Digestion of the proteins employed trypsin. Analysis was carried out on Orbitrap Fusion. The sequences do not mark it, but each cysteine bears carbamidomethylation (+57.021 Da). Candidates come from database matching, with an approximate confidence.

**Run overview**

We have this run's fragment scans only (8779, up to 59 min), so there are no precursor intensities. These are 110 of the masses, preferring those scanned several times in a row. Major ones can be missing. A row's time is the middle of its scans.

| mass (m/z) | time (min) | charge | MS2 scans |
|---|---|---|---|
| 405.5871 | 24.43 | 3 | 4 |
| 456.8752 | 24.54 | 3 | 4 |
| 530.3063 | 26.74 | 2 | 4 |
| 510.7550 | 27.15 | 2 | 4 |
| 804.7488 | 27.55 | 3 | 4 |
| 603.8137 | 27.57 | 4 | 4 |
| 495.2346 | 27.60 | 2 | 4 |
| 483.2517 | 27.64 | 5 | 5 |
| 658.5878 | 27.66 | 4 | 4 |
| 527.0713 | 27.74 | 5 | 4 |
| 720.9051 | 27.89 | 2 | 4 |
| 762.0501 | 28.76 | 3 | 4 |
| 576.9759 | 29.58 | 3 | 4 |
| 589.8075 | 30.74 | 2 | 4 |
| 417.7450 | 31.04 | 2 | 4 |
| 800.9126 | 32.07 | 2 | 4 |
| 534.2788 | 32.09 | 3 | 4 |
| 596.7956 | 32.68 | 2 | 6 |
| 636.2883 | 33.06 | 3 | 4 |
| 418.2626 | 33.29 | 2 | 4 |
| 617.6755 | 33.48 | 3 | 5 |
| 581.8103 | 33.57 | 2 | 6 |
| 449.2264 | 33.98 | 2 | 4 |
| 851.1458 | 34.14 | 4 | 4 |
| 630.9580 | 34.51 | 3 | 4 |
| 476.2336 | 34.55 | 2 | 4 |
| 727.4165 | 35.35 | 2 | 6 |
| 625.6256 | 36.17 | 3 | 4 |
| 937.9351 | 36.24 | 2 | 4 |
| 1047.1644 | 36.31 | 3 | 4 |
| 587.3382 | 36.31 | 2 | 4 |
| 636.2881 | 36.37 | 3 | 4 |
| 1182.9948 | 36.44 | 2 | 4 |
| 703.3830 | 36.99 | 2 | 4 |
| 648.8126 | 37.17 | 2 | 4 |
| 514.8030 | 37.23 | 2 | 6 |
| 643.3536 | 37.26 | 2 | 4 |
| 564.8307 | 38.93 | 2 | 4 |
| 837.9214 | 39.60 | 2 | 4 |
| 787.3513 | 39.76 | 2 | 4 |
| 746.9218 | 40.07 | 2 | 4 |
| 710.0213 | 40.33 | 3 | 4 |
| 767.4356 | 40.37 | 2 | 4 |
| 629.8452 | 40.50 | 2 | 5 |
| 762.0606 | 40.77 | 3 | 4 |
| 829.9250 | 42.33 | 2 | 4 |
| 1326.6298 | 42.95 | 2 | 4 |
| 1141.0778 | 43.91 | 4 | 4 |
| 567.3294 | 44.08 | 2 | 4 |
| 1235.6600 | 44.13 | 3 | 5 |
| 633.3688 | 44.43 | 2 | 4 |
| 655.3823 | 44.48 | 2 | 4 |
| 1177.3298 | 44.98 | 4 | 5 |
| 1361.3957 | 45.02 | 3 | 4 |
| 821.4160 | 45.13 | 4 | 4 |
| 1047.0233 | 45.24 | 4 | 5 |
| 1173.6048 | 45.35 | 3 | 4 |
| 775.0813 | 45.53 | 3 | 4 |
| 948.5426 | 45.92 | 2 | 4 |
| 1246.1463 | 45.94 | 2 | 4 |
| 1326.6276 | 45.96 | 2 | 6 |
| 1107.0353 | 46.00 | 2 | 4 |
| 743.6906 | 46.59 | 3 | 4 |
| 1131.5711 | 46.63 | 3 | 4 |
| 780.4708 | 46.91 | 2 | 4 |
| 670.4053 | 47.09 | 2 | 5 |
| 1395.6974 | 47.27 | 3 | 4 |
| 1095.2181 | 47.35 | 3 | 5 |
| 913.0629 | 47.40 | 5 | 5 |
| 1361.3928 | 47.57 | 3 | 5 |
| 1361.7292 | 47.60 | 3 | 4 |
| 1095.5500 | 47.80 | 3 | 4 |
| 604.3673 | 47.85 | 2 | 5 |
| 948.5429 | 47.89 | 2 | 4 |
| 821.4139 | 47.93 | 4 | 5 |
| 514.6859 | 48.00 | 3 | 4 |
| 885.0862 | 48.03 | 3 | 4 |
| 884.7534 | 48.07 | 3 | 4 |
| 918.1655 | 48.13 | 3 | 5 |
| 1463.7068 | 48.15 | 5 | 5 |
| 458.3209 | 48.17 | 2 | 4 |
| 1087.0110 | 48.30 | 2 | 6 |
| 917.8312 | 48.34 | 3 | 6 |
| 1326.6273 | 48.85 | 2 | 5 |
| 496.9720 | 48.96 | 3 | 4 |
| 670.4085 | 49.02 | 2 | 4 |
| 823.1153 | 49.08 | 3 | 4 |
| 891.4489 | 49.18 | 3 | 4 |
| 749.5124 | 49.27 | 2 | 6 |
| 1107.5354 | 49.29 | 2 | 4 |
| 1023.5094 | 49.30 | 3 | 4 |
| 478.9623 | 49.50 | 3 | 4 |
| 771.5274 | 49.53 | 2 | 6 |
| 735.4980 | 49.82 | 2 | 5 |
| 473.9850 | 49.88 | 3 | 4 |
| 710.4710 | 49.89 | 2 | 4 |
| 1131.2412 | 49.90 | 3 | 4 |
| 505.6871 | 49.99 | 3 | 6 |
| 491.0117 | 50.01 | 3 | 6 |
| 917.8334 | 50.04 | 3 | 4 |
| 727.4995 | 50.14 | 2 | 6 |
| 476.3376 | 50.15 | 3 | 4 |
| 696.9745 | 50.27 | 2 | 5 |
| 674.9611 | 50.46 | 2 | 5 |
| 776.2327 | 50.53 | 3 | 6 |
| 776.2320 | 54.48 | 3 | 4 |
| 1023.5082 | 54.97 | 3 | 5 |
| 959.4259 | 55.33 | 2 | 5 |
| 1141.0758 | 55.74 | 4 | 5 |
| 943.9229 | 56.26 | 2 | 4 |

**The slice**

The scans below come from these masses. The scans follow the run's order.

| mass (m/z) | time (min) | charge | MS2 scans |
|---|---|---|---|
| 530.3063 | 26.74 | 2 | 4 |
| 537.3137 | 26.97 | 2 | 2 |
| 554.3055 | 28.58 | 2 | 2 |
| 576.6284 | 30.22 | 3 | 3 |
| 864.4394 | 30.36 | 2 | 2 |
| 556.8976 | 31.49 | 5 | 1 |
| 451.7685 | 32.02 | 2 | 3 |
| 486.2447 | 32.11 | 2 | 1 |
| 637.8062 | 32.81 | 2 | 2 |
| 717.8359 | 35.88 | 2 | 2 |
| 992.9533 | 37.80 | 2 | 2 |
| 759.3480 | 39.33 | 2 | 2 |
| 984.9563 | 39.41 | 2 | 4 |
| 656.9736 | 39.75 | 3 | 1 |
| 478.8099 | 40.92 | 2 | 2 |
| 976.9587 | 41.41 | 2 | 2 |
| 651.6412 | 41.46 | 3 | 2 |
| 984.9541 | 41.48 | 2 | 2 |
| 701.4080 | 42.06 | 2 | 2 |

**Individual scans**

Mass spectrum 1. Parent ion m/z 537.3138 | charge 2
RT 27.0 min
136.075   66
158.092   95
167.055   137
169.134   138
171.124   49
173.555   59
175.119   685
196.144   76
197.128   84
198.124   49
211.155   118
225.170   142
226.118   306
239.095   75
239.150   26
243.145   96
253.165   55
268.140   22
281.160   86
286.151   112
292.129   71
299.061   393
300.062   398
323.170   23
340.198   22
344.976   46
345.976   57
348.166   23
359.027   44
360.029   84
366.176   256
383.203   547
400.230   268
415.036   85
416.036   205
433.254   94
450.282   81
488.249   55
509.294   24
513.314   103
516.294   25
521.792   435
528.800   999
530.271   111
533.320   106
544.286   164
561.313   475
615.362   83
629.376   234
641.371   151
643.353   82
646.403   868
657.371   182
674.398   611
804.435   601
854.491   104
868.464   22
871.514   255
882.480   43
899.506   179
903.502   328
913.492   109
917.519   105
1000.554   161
Assignment: R[Methyl]VYQIPQR (90%)
Peak annotations: 175.119 y(1), 400.230 y(3), 513.314 y(4), 641.371 y(5), 804.435 y(6), 903.502 y(7), 433.254 b(3), 561.313 b(4), 281.160 b(4)^2, 674.398 b(5), 899.506 b(7), 158.092 y(1)-NH3, 286.151 y(2)-NH3, 383.203 y(3)-NH3, 253.165 b(2)-NH3, 544.286 b(4)-NH3, 657.371 b(5)-NH3, 882.480 b(7)-NH3, 533.320 a(4), 646.403 a(5), 871.514 a(7), 528.800 parent-NH3^2, 198.124 int. PQ-CO, 226.118 int. PQ, 292.129 int. YQ, 136.075 immonium Y

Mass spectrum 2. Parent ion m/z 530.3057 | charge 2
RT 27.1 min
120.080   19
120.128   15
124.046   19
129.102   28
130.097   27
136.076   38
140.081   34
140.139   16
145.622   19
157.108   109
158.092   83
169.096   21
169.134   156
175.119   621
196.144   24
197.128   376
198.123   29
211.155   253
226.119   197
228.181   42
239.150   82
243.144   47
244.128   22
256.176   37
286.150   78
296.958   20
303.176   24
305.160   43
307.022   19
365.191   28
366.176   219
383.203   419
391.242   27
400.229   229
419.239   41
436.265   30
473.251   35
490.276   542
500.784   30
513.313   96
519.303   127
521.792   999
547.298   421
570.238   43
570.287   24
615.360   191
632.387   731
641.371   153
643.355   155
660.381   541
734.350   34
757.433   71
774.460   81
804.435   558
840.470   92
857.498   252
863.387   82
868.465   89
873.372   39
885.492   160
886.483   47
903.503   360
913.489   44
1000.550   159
Against scan 1, the neutral mass is about 14.02 Da lighter. The peaks in common include scan 1's y(1), y(3), y(4), y(5), y(6) and y(7). Shifted by that mass: that scan's b(3) to 419.239, b(4) to 547.298, b(5) to 660.381, b(7) to 885.492.
Assignment: RVYQIPQR (99%)
Peak annotations: 175.119 y(1), 303.176 y(2), 400.229 y(3), 513.313 y(4), 641.371 y(5), 804.435 y(6), 903.503 y(7), 256.176 b(2), 419.239 b(3), 547.298 b(4), 660.381 b(5), 757.433 b(6), 885.492 b(7), 157.108 y(1)-H2O, 158.092 y(1)-NH3, 286.150 y(2)-NH3, 383.203 y(3)-NH3, 886.483 y(7)-NH3, 239.150 b(2)-NH3, 643.355 b(5)-NH3, 868.465 b(7)-NH3, 228.181 a(2), 391.242 a(3), 519.303 a(4), 632.387 a(5), 857.498 a(7), 521.792 parent-NH3^2, 198.123 int. PQ-CO, 226.119 int. PQ, 136.076 immonium Y

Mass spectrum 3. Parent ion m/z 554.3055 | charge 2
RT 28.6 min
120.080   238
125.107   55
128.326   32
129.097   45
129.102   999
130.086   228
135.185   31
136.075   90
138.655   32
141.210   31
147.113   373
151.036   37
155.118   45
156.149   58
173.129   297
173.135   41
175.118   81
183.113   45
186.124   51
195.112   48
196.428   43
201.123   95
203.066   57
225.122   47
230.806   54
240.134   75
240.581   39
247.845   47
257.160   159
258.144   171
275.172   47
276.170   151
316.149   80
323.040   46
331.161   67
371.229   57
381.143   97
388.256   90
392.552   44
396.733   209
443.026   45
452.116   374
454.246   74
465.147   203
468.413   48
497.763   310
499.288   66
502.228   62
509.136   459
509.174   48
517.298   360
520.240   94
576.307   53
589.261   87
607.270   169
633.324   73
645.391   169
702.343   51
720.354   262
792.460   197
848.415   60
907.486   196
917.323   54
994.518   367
Assignment: LSDFKELQK (99%)
Peak annotations: 147.113 y(1), 275.172 y(2), 388.256 y(3), 517.298 y(4), 645.391 y(5), 792.460 y(6), 396.733 y(6)^2, 907.486 y(7), 454.246 y(7)^2, 994.518 y(8), 497.763 y(8)^2, 201.123 b(2), 316.149 b(3), 720.354 b(6), 129.102 y(1)-H2O, 130.086 y(1)-NH3, 257.160 y(2)-H2O, 258.144 y(2)-NH3, 371.229 y(3)-NH3, 499.288 y(4)-H2O, 183.113 b(2)-H2O, 702.343 b(6)-H2O, 173.129 a(2), 203.066 int. SD, 276.170 int. FK, 520.240 int. DFKE, 120.080 immonium F

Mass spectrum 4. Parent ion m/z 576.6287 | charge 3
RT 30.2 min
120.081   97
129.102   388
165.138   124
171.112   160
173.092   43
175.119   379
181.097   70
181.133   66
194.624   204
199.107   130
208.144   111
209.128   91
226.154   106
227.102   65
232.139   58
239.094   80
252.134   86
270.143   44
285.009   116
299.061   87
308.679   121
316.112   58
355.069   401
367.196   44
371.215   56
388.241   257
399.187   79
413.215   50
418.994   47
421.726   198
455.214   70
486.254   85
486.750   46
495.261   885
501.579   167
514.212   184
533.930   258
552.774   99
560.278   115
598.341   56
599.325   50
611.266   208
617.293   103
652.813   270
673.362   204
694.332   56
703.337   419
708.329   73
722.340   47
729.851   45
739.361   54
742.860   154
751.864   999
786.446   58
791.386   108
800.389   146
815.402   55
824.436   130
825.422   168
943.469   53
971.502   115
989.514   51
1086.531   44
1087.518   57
Assignment: KPPTAEDFPELDGRR (99%)
Peak annotations: 175.119 y(1), 388.241 y(3), 194.624 y(3)^2, 252.134 y(4)^2, 308.679 y(5)^2, 421.726 y(7)^2, 989.514 y(8), 495.261 y(8)^2, 552.774 y(9)^2, 617.293 y(10)^2, 652.813 y(11)^2, 703.337 y(12)^2, 751.864 y(13)^2, 501.579 y(13)^3, 800.389 y(14)^2, 533.930 y(14)^3, 226.154 b(2), 739.361 b(7), 371.215 y(3)-NH3, 598.341 y(5)-H2O, 599.325 y(5)-NH3, 824.436 y(7)-H2O, 825.422 y(7)-NH3, 413.215 y(7)-NH3^2, 971.502 y(8)-H2O, 486.254 y(8)-H2O^2, 486.750 y(8)-NH3^2, 1086.531 y(9)-H2O, 1087.518 y(9)-NH3, 694.332 y(12)-H2O^2, 742.860 y(13)-H2O^2, 791.386 y(14)-H2O^2, 208.144 b(2)-H2O, 209.128 b(2)-NH3, 722.340 b(7)-NH3, 171.112 int. PT-CO, 173.092 int. TA, 181.097 int. PT-H2O, 199.107 int. PT, 227.102 int. PE, 270.143 int. PTA, 316.112 int. AED, 367.196 int. PPTA, 399.187 int. PTAE, 455.214 int. PELD, 514.212 int. PTAED, 611.266 int. PPTAED, 120.081 immonium F
Probably co-isolated: KEKEEADLLLEQQR, 3+, precursor 576.98. Ions: 560.278 y(4), 673.362 y(5), 786.446 y(6), 943.469 b(8)

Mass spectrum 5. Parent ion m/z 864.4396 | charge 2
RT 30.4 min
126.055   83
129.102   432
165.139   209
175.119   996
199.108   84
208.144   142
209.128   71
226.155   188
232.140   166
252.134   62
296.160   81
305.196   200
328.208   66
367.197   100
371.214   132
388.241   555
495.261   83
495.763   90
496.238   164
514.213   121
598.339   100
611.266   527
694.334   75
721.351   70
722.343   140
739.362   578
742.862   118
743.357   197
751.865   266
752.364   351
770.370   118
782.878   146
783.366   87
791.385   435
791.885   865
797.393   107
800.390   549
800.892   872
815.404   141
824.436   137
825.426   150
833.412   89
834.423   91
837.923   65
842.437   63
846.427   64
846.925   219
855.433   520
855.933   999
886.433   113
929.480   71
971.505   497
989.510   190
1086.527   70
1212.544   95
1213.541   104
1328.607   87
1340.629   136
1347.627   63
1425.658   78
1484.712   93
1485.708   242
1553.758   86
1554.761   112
The same neutral mass as scan 4, at another charge and at about the same time. Recurring here: that scan's b(2), b(7), y(1), y(3), y(8), y(8)^2, y(13)^2 and y(14)^2.
Assignment: KPPTAEDFPELDGRR (90%)
Peak annotations: 175.119 y(1), 388.241 y(3), 989.510 y(8), 495.261 y(8)^2, 751.865 y(13)^2, 800.390 y(14)^2, 226.155 b(2), 739.362 b(7), 886.433 b(8), 1340.629 b(12), 1553.758 b(14), 371.214 y(3)-NH3, 598.339 y(5)-H2O, 824.436 y(7)-H2O, 825.426 y(7)-NH3, 971.505 y(8)-H2O, 1086.527 y(9)-H2O, 694.334 y(12)-H2O^2, 1484.712 y(13)-H2O, 742.862 y(13)-H2O^2, 743.357 y(13)-NH3^2, 791.385 y(14)-H2O^2, 791.885 y(14)-NH3^2, 208.144 b(2)-H2O, 209.128 b(2)-NH3, 305.196 b(3)-H2O, 721.351 b(7)-H2O, 855.433 parent-H2O^2, 199.108 int. PT, 296.160 int. PPT, 367.197 int. PPTA, 496.238 int. PPTAE, 514.213 int. PTAED, 611.266 int. PPTAED, 495.763 y(8)^2 13C, 752.364 y(13)^2 13C, 800.892 y(14)^2 13C, 855.933 parent-H2O^2 13C, 1554.761 b(14) 13C

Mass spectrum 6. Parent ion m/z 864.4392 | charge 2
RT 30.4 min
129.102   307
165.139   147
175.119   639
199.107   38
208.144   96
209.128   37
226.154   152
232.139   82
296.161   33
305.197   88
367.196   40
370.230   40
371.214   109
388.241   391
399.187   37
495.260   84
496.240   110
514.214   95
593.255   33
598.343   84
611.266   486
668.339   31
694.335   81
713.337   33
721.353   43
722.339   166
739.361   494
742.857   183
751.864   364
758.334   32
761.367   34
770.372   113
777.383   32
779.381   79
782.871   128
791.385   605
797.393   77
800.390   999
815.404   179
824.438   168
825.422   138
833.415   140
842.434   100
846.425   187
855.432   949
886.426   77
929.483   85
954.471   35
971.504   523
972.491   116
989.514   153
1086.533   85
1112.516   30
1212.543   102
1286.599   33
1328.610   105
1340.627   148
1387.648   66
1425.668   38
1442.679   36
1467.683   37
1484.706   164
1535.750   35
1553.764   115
The same neutral mass as scan 4, at another charge and at about the same time. Recurring here: that scan's b(2), b(7), y(1), y(3), y(8), y(8)^2, y(13)^2 and y(14)^2.
Assignment: KPPTAEDFPELDGRR (99%)
Peak annotations: 175.119 y(1), 388.241 y(3), 989.514 y(8), 495.260 y(8)^2, 751.864 y(13)^2, 800.390 y(14)^2, 226.154 b(2), 739.361 b(7), 886.426 b(8), 1112.516 b(10), 1340.627 b(12), 1553.764 b(14), 777.383 b(14)^2, 370.230 y(3)-H2O, 371.214 y(3)-NH3, 598.343 y(5)-H2O, 824.438 y(7)-H2O, 825.422 y(7)-NH3, 971.504 y(8)-H2O, 972.491 y(8)-NH3, 1086.533 y(9)-H2O, 1286.599 y(11)-H2O, 1387.648 y(12)-H2O, 694.335 y(12)-H2O^2, 1484.706 y(13)-H2O, 742.857 y(13)-H2O^2, 791.385 y(14)-H2O^2, 208.144 b(2)-H2O, 209.128 b(2)-NH3, 305.197 b(3)-H2O, 721.353 b(7)-H2O, 722.339 b(7)-NH3, 1535.750 b(14)-H2O, 855.432 parent-H2O^2, 199.107 int. PT, 296.161 int. PPT, 367.196 int. PPTA, 399.187 int. PTAE, 496.240 int. PPTAE, 514.214 int. PTAED, 611.266 int. PPTAED, 668.339 int. PELDGR

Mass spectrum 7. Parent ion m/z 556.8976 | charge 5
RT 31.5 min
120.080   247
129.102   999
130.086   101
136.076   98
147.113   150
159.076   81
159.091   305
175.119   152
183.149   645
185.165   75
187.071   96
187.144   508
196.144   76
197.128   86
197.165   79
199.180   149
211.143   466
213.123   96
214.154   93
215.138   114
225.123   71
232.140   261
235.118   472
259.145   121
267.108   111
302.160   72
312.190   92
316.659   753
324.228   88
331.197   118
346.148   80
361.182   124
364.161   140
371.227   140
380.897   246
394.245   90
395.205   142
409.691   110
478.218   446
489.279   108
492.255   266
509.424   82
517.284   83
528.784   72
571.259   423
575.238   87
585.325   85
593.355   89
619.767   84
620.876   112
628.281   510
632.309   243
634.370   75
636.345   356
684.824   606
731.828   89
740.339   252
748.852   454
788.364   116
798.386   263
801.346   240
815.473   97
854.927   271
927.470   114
Assignment: KLEPHEKPLLVQLNWHADDREGR (99%)
Peak annotations: 175.119 y(1), 232.140 y(2), 361.182 y(3), 517.284 y(4), 259.145 y(4)^2, 632.309 y(5), 316.659 y(5)^2, 409.691 y(7)^2, 478.218 y(8)^2, 571.259 y(9)^2, 628.281 y(10)^2, 684.824 y(11)^2, 748.852 y(12)^2, 798.386 y(13)^2, 854.927 y(14)^2, 371.227 b(3), 593.355 b(10)^2, 801.346 y(7)-NH3, 619.767 y(10)-NH3^2, 740.339 y(12)-NH3^2, 634.370 b(11)-NH3^2, 159.076 int. AD-CO, 183.149 int. PL-CO, 187.071 int. AD, 211.143 int. PL, 235.118 int. PH, 267.108 int. HE, 324.228 int. PLL, 346.148 int. EPH-H2O, 364.161 int. EPH, 395.205 int. HEK, 492.255 int. PHEK, 159.091 immonium W

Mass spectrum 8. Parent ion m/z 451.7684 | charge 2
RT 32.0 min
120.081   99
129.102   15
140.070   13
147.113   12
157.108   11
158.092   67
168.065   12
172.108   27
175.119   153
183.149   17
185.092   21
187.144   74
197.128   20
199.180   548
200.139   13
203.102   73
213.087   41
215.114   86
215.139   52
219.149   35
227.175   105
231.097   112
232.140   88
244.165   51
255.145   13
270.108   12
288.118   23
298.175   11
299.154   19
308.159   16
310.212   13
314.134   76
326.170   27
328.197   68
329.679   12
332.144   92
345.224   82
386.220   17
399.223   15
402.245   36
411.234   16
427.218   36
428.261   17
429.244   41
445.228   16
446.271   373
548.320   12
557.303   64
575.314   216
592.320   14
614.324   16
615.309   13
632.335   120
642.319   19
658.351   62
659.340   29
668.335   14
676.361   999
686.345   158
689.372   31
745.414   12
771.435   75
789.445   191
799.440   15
Assignment: LLTETLGR (99%)
Peak annotations: 175.119 y(1), 232.140 y(2), 345.224 y(3), 446.271 y(4), 575.314 y(5), 676.361 y(6), 789.445 y(7), 227.175 b(2), 157.108 y(1)-H2O, 158.092 y(1)-NH3, 215.114 y(2)-NH3, 328.197 y(3)-NH3, 428.261 y(4)-H2O, 429.244 y(4)-NH3, 557.303 y(5)-H2O, 658.351 y(6)-H2O, 659.340 y(6)-NH3, 329.679 y(6)-H2O^2, 771.435 y(7)-H2O, 386.220 y(7)-H2O^2, 310.212 b(3)-H2O, 199.180 a(2), 187.144 int. LT-CO, 197.128 int. LT-H2O, 203.102 int. TE-CO, 213.087 int. TE-H2O, 215.139 int. LT, 231.097 int. TE, 314.134 int. TET-H2O, 332.144 int. TET, 445.228 int. LTET

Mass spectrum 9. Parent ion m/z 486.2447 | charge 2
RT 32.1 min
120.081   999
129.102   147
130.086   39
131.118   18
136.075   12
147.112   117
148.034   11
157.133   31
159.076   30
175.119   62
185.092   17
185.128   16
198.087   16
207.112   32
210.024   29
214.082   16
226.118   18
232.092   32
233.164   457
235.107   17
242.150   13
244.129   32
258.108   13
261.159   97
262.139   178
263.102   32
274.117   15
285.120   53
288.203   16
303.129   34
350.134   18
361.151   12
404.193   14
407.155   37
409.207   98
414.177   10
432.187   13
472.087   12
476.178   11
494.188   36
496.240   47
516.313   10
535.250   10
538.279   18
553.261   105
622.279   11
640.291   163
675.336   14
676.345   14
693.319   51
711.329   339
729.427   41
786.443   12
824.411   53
Assignment: FLASGSFDK (99%)
Peak annotations: 147.112 y(1), 262.139 y(2), 409.207 y(3), 496.240 y(4), 553.261 y(5), 640.291 y(6), 711.329 y(7), 824.411 y(8), 261.159 b(2), 129.102 y(1)-H2O, 130.086 y(1)-NH3, 244.129 y(2)-H2O, 535.250 y(5)-H2O, 622.279 y(6)-H2O, 693.319 y(7)-H2O, 404.193 y(8)-NH3^2, 233.164 a(2), 157.133 int. LA-CO, 159.076 int. AS, 185.128 int. LA, 207.112 int. SF-CO, 214.082 int. SGS-H2O, 232.092 int. SGS, 235.107 int. SF, 263.102 int. FD, 303.129 int. ASGS, 350.134 int. SFD, 407.155 int. GSFD, 120.081 immonium F

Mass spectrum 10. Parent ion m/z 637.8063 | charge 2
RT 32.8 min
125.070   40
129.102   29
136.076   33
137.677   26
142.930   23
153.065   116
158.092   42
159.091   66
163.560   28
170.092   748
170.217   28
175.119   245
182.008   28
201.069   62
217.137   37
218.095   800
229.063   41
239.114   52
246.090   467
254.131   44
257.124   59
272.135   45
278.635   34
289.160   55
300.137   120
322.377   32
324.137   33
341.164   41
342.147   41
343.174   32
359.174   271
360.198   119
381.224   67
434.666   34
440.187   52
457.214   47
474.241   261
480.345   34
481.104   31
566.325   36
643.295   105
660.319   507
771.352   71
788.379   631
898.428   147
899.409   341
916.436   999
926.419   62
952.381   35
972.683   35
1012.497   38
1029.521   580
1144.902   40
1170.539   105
Assignment: NMIQQWNANR (99%)
Peak annotations: 175.119 y(1), 289.160 y(2), 360.198 y(3), 474.241 y(4), 660.319 y(5), 788.379 y(6), 916.436 y(7), 1029.521 y(8), 246.090 b(2), 359.174 b(3), 158.092 y(1)-NH3, 272.135 y(2)-NH3, 343.174 y(3)-NH3, 457.214 y(4)-NH3, 643.295 y(5)-NH3, 771.352 y(6)-NH3, 899.409 y(7)-NH3, 1012.497 y(8)-NH3, 229.063 b(2)-NH3, 341.164 b(3)-H2O, 342.147 b(3)-NH3, 218.095 a(2), 257.124 int. QQ, 159.091 immonium W

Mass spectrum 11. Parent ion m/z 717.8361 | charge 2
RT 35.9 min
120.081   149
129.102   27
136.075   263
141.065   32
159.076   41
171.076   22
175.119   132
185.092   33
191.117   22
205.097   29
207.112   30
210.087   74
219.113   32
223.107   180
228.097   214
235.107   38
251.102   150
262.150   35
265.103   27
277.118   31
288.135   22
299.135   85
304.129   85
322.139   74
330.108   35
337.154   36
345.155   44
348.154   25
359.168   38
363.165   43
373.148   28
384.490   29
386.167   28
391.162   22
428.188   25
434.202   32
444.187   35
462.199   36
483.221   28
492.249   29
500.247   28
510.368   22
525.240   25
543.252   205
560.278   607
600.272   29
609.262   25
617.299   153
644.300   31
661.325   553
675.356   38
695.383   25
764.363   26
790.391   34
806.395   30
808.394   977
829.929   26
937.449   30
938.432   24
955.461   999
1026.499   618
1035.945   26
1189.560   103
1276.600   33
Assignment: GTSYAFFTPSNSR (99%)
Peak annotations: 175.119 y(1), 262.150 y(2), 560.278 y(5), 661.325 y(6), 808.394 y(7), 955.461 y(8), 1026.499 y(9), 1189.560 y(10), 1276.600 y(11), 159.076 b(2), 359.168 y(3)-NH3, 543.252 y(5)-NH3, 644.300 y(6)-NH3, 937.449 y(8)-H2O, 938.432 y(8)-NH3, 141.065 b(2)-H2O, 228.097 b(3)-H2O, 391.162 b(4)-H2O, 462.199 b(5)-H2O, 609.262 b(6)-H2O, 185.092 int. PS, 191.117 int. AF-CO, 207.112 int. YA-CO, 219.113 int. AF, 223.107 int. SY-CO, 235.107 int. YA, 251.102 int. SY, 299.135 int. PSN, 304.129 int. SYA-H2O, 322.139 int. SYA, 386.167 int. PSNS, 120.081 immonium F, 136.075 immonium Y

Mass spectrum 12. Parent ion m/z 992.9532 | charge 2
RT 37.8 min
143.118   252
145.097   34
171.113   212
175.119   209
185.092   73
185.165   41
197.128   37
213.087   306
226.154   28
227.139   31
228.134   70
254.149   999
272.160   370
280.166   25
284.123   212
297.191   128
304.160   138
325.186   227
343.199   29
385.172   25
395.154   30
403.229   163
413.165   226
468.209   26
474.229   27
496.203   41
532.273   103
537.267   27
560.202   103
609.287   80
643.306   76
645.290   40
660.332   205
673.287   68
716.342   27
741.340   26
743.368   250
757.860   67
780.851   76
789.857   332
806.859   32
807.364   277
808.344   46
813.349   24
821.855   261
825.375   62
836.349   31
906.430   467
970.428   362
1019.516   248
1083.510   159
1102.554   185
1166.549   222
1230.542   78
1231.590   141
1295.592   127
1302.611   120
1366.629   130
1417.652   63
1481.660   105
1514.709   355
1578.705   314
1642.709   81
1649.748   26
Assignment: GLTAPDAEM[Oxidation]LYM[Oxidation]QEVER (99%)
Peak annotations: 175.119 y(1), 304.160 y(2), 403.229 y(3), 532.273 y(4), 660.332 y(5), 807.364 y(6), 970.428 y(7), 1083.510 y(8), 1230.542 y(9), 1642.709 y(13), 821.855 y(13)^2, 171.113 b(2), 272.160 b(3), 343.199 b(4), 643.306 y(5)-NH3, 743.368 y(6)-CH4SO, 906.430 y(7)-CH4SO, 1019.516 y(8)-CH4SO, 1166.549 y(9)-CH4SO, 1295.592 y(10)-CH4SO, 1366.629 y(11)-CH4SO, 1481.660 y(12)-CH4SO, 1578.705 y(13)-CH4SO, 789.857 y(13)-CH4SO^2, 813.349 y(13)-NH3^2, 1649.748 y(14)-CH4SO, 254.149 b(3)-H2O, 325.186 b(4)-H2O, 537.267 b(6)-H2O, 143.118 a(2), 185.092 int. PD-CO, 213.087 int. PD, 284.123 int. APD, 385.172 int. TAPD, 413.165 int. PDAE, 560.202 int. PDAEM[Oxidation], 673.287 int. PDAEM[Oxidation]L

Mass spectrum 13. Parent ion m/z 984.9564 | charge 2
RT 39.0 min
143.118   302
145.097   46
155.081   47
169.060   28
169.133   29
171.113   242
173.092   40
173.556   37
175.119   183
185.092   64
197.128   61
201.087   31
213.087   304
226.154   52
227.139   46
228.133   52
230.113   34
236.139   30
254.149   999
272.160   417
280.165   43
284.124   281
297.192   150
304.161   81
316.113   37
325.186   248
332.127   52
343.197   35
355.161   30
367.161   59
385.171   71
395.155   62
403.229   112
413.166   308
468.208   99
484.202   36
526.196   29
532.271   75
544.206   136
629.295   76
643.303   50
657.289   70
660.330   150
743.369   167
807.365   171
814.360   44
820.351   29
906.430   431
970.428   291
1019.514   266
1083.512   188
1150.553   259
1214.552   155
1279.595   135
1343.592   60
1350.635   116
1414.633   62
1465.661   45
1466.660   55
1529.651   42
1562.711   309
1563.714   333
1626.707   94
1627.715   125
Against scan 12, this peptide measures about 15.99 Da lighter. Recurring here: that scan's y(1), y(2), y(3), y(4), y(5), y(6), y(7) and y(8). Shifted by that mass: scan 12's y(9) to 1214.552, y(13) to 1626.707.
Assignment: GLTAPDAEMLYM[Oxidation]QEVER (99%)
Peak annotations: 175.119 y(1), 304.161 y(2), 403.229 y(3), 532.271 y(4), 660.330 y(5), 807.365 y(6), 970.428 y(7), 1083.512 y(8), 1214.552 y(9), 1343.592 y(10), 1414.633 y(11), 1529.651 y(12), 1626.707 y(13), 171.113 b(2), 272.160 b(3), 343.197 b(4), 643.303 y(5)-NH3, 743.369 y(6)-CH4SO, 906.430 y(7)-CH4SO, 1019.514 y(8)-CH4SO, 1150.553 y(9)-CH4SO, 1279.595 y(10)-CH4SO, 1350.635 y(11)-CH4SO, 1465.661 y(12)-CH4SO, 1562.711 y(13)-CH4SO, 254.149 b(3)-H2O, 325.186 b(4)-H2O, 143.118 a(2), 145.097 int. TA-CO, 155.081 int. TA-H2O, 173.092 int. TA, 185.092 int. PD-CO, 201.087 int. AE, 213.087 int. PD, 284.124 int. APD, 316.113 int. DAE, 332.127 int. AEM, 355.161 int. APDA, 385.171 int. TAPD, 413.166 int. PDAE, 544.206 int. PDAEM, 657.289 int. PDAEML, 1466.660 y(12)-CH4SO 13C, 1563.714 y(13)-CH4SO 13C, 1627.715 y(13) 13C

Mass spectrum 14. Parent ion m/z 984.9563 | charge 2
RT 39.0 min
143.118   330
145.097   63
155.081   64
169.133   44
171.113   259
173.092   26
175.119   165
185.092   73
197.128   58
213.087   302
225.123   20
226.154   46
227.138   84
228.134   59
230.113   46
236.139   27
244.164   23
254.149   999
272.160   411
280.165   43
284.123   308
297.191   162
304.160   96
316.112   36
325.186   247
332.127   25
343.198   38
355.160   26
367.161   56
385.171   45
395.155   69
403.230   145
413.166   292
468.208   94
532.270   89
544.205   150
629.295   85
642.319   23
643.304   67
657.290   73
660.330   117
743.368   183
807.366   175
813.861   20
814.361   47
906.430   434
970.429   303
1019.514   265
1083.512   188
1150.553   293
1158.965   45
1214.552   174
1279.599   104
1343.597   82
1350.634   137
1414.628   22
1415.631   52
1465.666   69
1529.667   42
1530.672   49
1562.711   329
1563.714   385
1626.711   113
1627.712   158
The same precursor as scan 13 and at about the same time. Shared peaks include scan 13's y(6), y(7), y(8), y(9), y(10), y(11), y(12) and y(13).
Assignment: GLTAPDAEMLYM[Oxidation]QEVER (99%)
Peak annotations: 175.119 y(1), 304.160 y(2), 403.230 y(3), 532.270 y(4), 660.330 y(5), 807.366 y(6), 970.429 y(7), 1083.512 y(8), 1214.552 y(9), 1343.597 y(10), 1414.628 y(11), 1529.667 y(12), 1626.711 y(13), 813.861 y(13)^2, 171.113 b(2), 272.160 b(3), 343.198 b(4), 642.319 y(5)-H2O, 643.304 y(5)-NH3, 743.368 y(6)-CH4SO, 906.430 y(7)-CH4SO, 1019.514 y(8)-CH4SO, 1150.553 y(9)-CH4SO, 1279.599 y(10)-CH4SO, 1350.634 y(11)-CH4SO, 1465.666 y(12)-CH4SO, 1562.711 y(13)-CH4SO, 254.149 b(3)-H2O, 325.186 b(4)-H2O, 143.118 a(2), 244.164 a(3), 145.097 int. TA-CO, 155.081 int. TA-H2O, 173.092 int. TA, 185.092 int. PD-CO, 213.087 int. PD, 284.123 int. APD, 316.112 int. DAE, 332.127 int. AEM, 355.160 int. APDA, 385.171 int. TAPD, 413.166 int. PDAE, 544.205 int. PDAEM, 657.290 int. PDAEML, 1530.672 y(12) 13C, 1563.714 y(13)-CH4SO 13C, 1627.712 y(13) 13C

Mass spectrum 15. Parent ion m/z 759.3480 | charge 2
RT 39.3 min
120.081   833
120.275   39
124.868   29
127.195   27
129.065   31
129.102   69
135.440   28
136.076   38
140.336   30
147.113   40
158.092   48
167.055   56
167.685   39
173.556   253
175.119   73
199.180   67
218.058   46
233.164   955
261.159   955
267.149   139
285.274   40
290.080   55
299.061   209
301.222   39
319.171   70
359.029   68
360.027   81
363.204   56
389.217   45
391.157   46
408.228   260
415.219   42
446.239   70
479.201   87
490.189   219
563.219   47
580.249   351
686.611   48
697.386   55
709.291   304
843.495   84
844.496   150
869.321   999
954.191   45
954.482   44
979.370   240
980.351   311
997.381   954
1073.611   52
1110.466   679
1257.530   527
Assignment: LFFLQCETCGSR (99%)
Peak annotations: 175.119 y(1), 319.171 y(3), 479.201 y(4), 580.249 y(5), 709.291 y(6), 869.321 y(7), 997.381 y(8), 1110.466 y(9), 1257.530 y(10), 261.159 b(2), 408.228 b(3), 158.092 y(1)-NH3, 563.219 y(5)-NH3, 979.370 y(8)-H2O, 980.351 y(8)-NH3, 490.189 y(8)-H2O^2, 233.164 a(2), 218.058 int. CG, 290.080 int. CE, 389.217 int. FLQ, 120.081 immonium F

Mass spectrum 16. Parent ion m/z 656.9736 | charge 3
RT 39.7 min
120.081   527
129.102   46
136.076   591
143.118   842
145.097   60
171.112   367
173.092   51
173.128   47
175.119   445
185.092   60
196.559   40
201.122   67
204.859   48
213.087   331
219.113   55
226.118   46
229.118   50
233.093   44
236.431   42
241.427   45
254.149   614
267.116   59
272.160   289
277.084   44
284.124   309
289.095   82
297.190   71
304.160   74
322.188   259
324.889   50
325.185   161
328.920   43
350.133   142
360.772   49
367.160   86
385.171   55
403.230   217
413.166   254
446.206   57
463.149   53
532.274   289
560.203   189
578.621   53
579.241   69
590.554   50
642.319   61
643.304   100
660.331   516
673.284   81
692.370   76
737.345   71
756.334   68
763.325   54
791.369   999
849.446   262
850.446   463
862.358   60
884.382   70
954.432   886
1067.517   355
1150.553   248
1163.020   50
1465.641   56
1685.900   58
The same neutral mass as scan 13, in a different charge state. A modification may sit on another residue here, which would move the fragments between the two sites. Recurring here: that scan's b(2), b(3), y(1), y(2), y(3), y(4) and y(5).
Assignment: GLTAPDAEM[Oxidation]LYMQEVER (99%)
Peak annotations: 175.119 y(1), 304.160 y(2), 403.230 y(3), 532.274 y(4), 660.331 y(5), 791.369 y(6), 954.432 y(7), 1067.517 y(8), 171.112 b(2), 272.160 b(3), 642.319 y(5)-H2O, 643.304 y(5)-NH3, 1150.553 y(9)-CH4SO, 756.334 y(12)-H2O^2, 254.149 b(3)-H2O, 325.185 b(4)-H2O, 737.345 b(8)-H2O, 884.382 b(9)-H2O, 143.118 a(2), 145.097 int. TA-CO, 173.092 int. TA, 185.092 int. PD-CO, 201.122 int. EV-CO, 213.087 int. PD, 229.118 int. EV, 277.084 int. EM[Oxidation], 284.124 int. APD, 385.171 int. TAPD, 413.166 int. PDAE, 463.149 int. DAEM[Oxidation], 560.203 int. PDAEM[Oxidation], 673.284 int. PDAEM[Oxidation]L, 136.076 immonium Y

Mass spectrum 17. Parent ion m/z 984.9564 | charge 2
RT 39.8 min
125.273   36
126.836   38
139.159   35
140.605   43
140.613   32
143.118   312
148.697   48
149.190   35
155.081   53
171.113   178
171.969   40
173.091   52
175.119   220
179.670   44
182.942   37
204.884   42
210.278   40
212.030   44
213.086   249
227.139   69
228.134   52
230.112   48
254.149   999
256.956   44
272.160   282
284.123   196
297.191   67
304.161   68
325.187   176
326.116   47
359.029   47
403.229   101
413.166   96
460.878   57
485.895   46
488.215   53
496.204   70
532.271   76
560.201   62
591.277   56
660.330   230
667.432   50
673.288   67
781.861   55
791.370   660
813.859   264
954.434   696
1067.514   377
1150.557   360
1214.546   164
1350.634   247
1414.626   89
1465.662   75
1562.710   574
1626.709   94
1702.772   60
The same precursor as scan 13. A modification may sit on another residue here, which would move the fragments between the two sites. The peaks in common include scan 13's y(1), y(2), y(3), y(4), y(5), y(9), y(11) and y(13).
Assignment: GLTAPDAEM[Oxidation]LYMQEVER (99%)
Peak annotations: 175.119 y(1), 304.161 y(2), 403.229 y(3), 532.271 y(4), 660.330 y(5), 791.370 y(6), 954.434 y(7), 1067.514 y(8), 1214.546 y(9), 1414.626 y(11), 1626.709 y(13), 813.859 y(13)^2, 171.113 b(2), 272.160 b(3), 1150.557 y(9)-CH4SO, 1350.634 y(11)-CH4SO, 1465.662 y(12)-CH4SO, 1562.710 y(13)-CH4SO, 781.861 y(13)-CH4SO^2, 254.149 b(3)-H2O, 325.187 b(4)-H2O, 143.118 a(2), 155.081 int. TA-H2O, 173.091 int. TA, 213.086 int. PD, 284.123 int. APD, 413.166 int. PDAE, 488.215 int. MQEV, 560.201 int. PDAEM[Oxidation], 673.288 int. PDAEM[Oxidation]L

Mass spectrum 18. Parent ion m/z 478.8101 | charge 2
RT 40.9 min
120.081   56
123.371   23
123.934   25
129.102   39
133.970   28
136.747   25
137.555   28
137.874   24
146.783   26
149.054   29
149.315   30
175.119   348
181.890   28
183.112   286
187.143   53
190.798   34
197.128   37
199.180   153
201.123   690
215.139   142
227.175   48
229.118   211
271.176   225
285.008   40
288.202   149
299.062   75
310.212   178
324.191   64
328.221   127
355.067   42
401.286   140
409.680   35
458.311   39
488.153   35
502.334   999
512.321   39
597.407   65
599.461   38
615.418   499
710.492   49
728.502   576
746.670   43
Assignment: EVLLTILR (99%)
Peak annotations: 175.119 y(1), 288.202 y(2), 401.286 y(3), 502.334 y(4), 615.418 y(5), 728.502 y(6), 229.118 b(2), 271.176 y(2)-NH3, 597.407 y(5)-H2O, 710.492 y(6)-H2O, 324.191 b(3)-H2O, 201.123 a(2), 187.143 int. LT-CO, 197.128 int. LT-H2O, 199.180 int. LL-CO, 215.139 int. LT, 227.175 int. LL, 310.212 int. LLT-H2O, 328.221 int. LLT

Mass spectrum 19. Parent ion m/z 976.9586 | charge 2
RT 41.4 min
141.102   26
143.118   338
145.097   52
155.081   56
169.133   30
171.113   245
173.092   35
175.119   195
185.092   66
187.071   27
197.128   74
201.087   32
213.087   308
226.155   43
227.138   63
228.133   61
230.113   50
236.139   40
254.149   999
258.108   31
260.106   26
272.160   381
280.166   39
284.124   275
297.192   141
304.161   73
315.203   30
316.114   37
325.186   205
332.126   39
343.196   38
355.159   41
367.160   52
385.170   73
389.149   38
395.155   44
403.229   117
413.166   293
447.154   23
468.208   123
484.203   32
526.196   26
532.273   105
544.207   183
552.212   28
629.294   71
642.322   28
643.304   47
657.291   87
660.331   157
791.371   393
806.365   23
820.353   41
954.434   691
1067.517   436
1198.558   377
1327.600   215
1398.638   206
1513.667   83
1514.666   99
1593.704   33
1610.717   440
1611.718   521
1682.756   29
Compared with scan 14, this peptide measures about 16.00 Da lighter. Recurring here: that scan's b(2), b(3), b(4), y(1), y(2), y(3), y(4) and y(5). Moved by the same mass: scan 14's y(6) to 791.371, y(7) to 954.434, y(8) to 1067.517, y(9) to 1198.558, y(10) to 1327.600.
Assignment: GLTAPDAEMLYMQEVER (99%)
Peak annotations: 175.119 y(1), 304.161 y(2), 403.229 y(3), 532.273 y(4), 660.331 y(5), 791.371 y(6), 954.434 y(7), 1067.517 y(8), 1198.558 y(9), 1327.600 y(10), 1398.638 y(11), 1513.667 y(12), 1610.717 y(13), 171.113 b(2), 272.160 b(3), 343.196 b(4), 642.322 y(5)-H2O, 643.304 y(5)-NH3, 1593.704 y(13)-NH3, 254.149 b(3)-H2O, 325.186 b(4)-H2O, 143.118 a(2), 315.203 a(4), 145.097 int. TA-CO, 155.081 int. TA-H2O, 173.092 int. TA, 185.092 int. PD-CO, 187.071 int. DA, 201.087 int. AE, 213.087 int. PD, 230.113 int. QE-CO, 258.108 int. QE, 260.106 int. MQ, 284.124 int. APD, 316.114 int. DAE, 332.126 int. AEM, 355.159 int. APDA, 385.170 int. TAPD, 389.149 int. MQE, 413.166 int. PDAE, 447.154 int. DAEM, 544.207 int. PDAEM, 552.212 int. YMQE, 657.291 int. PDAEML, 1514.666 y(12) 13C, 1611.718 y(13) 13C

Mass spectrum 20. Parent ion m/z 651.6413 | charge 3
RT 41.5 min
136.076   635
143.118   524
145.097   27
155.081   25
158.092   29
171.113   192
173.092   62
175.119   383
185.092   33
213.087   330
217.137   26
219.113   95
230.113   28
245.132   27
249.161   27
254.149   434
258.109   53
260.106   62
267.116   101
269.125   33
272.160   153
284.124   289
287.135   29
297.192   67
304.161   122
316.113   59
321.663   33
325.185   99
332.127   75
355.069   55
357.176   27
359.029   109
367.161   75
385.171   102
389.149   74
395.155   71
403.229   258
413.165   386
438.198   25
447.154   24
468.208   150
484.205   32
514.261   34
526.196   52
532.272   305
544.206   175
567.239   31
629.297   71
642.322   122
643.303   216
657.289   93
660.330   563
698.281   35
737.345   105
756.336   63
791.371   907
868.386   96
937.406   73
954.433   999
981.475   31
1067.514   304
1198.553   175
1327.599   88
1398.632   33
The same neutral mass as scan 19, at another charge and at about the same time. Recurring here: scan 19's y(4), y(5), y(6), y(7), y(8), y(9), y(10) and y(11).
Assignment: GLTAPDAEMLYMQEVER (99%)
Peak annotations: 175.119 y(1), 304.161 y(2), 403.229 y(3), 532.272 y(4), 660.330 y(5), 791.371 y(6), 954.433 y(7), 1067.514 y(8), 1198.553 y(9), 1327.599 y(10), 1398.632 y(11), 171.113 b(2), 272.160 b(3), 158.092 y(1)-NH3, 287.135 y(2)-NH3, 514.261 y(4)-H2O, 642.322 y(5)-H2O, 643.303 y(5)-NH3, 321.663 y(5)-H2O^2, 937.406 y(7)-NH3, 254.149 b(3)-H2O, 325.185 b(4)-H2O, 737.345 b(8)-H2O, 868.386 b(9)-H2O, 981.475 b(10)-H2O, 143.118 a(2), 145.097 int. TA-CO, 155.081 int. TA-H2O, 173.092 int. TA, 185.092 int. PD-CO, 213.087 int. PD, 217.137 int. ML-CO, 230.113 int. QE-CO, 245.132 int. ML, 258.109 int. QE, 260.106 int. MQ, 284.124 int. APD, 316.113 int. DAE, 332.127 int. AEM, 357.176 int. QEV, 385.171 int. TAPD, 389.149 int. MQE, 413.165 int. PDAE, 447.154 int. DAEM, 544.206 int. PDAEM, 657.289 int. PDAEML, 136.076 immonium Y

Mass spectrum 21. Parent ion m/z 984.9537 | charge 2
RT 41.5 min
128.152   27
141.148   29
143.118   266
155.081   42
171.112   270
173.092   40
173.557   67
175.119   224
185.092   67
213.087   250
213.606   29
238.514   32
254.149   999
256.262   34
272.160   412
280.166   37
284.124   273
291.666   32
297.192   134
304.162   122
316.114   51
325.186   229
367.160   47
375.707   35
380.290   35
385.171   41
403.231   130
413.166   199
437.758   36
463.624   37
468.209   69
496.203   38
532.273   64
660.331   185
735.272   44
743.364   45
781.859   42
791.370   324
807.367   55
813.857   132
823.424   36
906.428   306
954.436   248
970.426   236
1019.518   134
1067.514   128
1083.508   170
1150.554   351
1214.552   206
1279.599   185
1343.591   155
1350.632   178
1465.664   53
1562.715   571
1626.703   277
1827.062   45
The same precursor as scan 14, but 2 min later. A modification may sit on another residue here, which would move the fragments between the two sites. Recurring here: that scan's y(2), y(3), y(4), y(5), y(9), y(10), y(13) and y(13)^2.
Assignment: GLTAPDAEM[Oxidation]LYMQEVER (65%); or GLTAPDAEMLYM[Oxidation]QEVER (30%)
Peak annotations for the leading candidate: 175.119 y(1), 304.162 y(2), 403.231 y(3), 532.273 y(4), 660.331 y(5), 791.370 y(6), 954.436 y(7), 1067.514 y(8), 1214.552 y(9), 1343.591 y(10), 1626.703 y(13), 813.857 y(13)^2, 171.112 b(2), 272.160 b(3), 1150.554 y(9)-CH4SO, 1279.599 y(10)-CH4SO, 1350.632 y(11)-CH4SO, 1465.664 y(12)-CH4SO, 1562.715 y(13)-CH4SO, 781.859 y(13)-CH4SO^2, 254.149 b(3)-H2O, 325.186 b(4)-H2O, 143.118 a(2), 155.081 int. TA-H2O, 173.092 int. TA, 185.092 int. PD-CO, 213.087 int. PD, 284.124 int. APD, 316.114 int. DAE, 385.171 int. TAPD, 413.166 int. PDAE

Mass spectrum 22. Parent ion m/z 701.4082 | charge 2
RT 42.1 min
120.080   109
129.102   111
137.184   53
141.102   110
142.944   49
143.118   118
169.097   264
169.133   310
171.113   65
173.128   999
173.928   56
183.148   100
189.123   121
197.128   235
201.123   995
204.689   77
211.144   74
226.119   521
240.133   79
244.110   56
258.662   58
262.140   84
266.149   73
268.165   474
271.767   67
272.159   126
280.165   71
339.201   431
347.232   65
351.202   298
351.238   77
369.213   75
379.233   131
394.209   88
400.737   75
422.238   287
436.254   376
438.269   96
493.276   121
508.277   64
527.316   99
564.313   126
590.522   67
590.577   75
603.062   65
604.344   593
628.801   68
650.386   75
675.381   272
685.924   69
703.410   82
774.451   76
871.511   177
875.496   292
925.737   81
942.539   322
Assignment: SLAPAPLPQPVAAVA (80%); or something unlisted (20%)
Peak annotations: 189.123 y(2), 527.316 y(6), 201.123 b(2), 272.159 b(3), 369.213 b(4), 650.386 b(7), 875.496 b(9), 171.113 y(2)-H2O, 351.202 b(4)-H2O, 422.238 b(5)-H2O, 173.128 a(2), 240.133 int. APA, 266.149 int. PAP, 268.165 int. PVA, 339.201 int. LPQ, 379.233 int. PAPL, 436.254 int. PLPQ, 438.269 int. PVAAV, 493.276 int. PQPVA, 564.313 int. PQPVAA, 604.344 int. PAPLPQ

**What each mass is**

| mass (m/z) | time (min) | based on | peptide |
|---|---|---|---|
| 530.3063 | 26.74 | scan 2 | RVYQIPQR |
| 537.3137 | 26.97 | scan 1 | R[Methyl]VYQIPQR |
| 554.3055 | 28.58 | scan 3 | LSDFKELQK |
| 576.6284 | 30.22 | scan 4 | KPPTAEDFPELDGRR |
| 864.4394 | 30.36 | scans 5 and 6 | KPPTAEDFPELDGRR |
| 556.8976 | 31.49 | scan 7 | KLEPHEKPLLVQLNWHADDREGR |
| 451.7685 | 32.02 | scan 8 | LLTETLGR |
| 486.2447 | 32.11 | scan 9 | FLASGSFDK |
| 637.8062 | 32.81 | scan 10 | NMIQQWNANR |
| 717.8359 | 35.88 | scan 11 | GTSYAFFTPSNSR |
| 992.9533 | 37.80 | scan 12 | GLTAPDAEM[Oxidation]LYM[Oxidation]QEVER |
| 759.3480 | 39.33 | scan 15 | LFFLQCETCGSR |
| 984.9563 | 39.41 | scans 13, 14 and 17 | GLTAPDAEMLYM[Oxidation]QEVER |
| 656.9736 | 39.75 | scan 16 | GLTAPDAEM[Oxidation]LYMQEVER |
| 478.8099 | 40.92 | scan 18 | EVLLTILR |
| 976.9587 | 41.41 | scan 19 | GLTAPDAEMLYMQEVER |
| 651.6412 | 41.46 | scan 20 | GLTAPDAEMLYMQEVER |
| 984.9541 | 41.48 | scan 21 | GLTAPDAEM[Oxidation]LYMQEVER (site uncertain) |
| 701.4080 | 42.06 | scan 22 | SLAPAPLPQPVAAVA (uncertain) |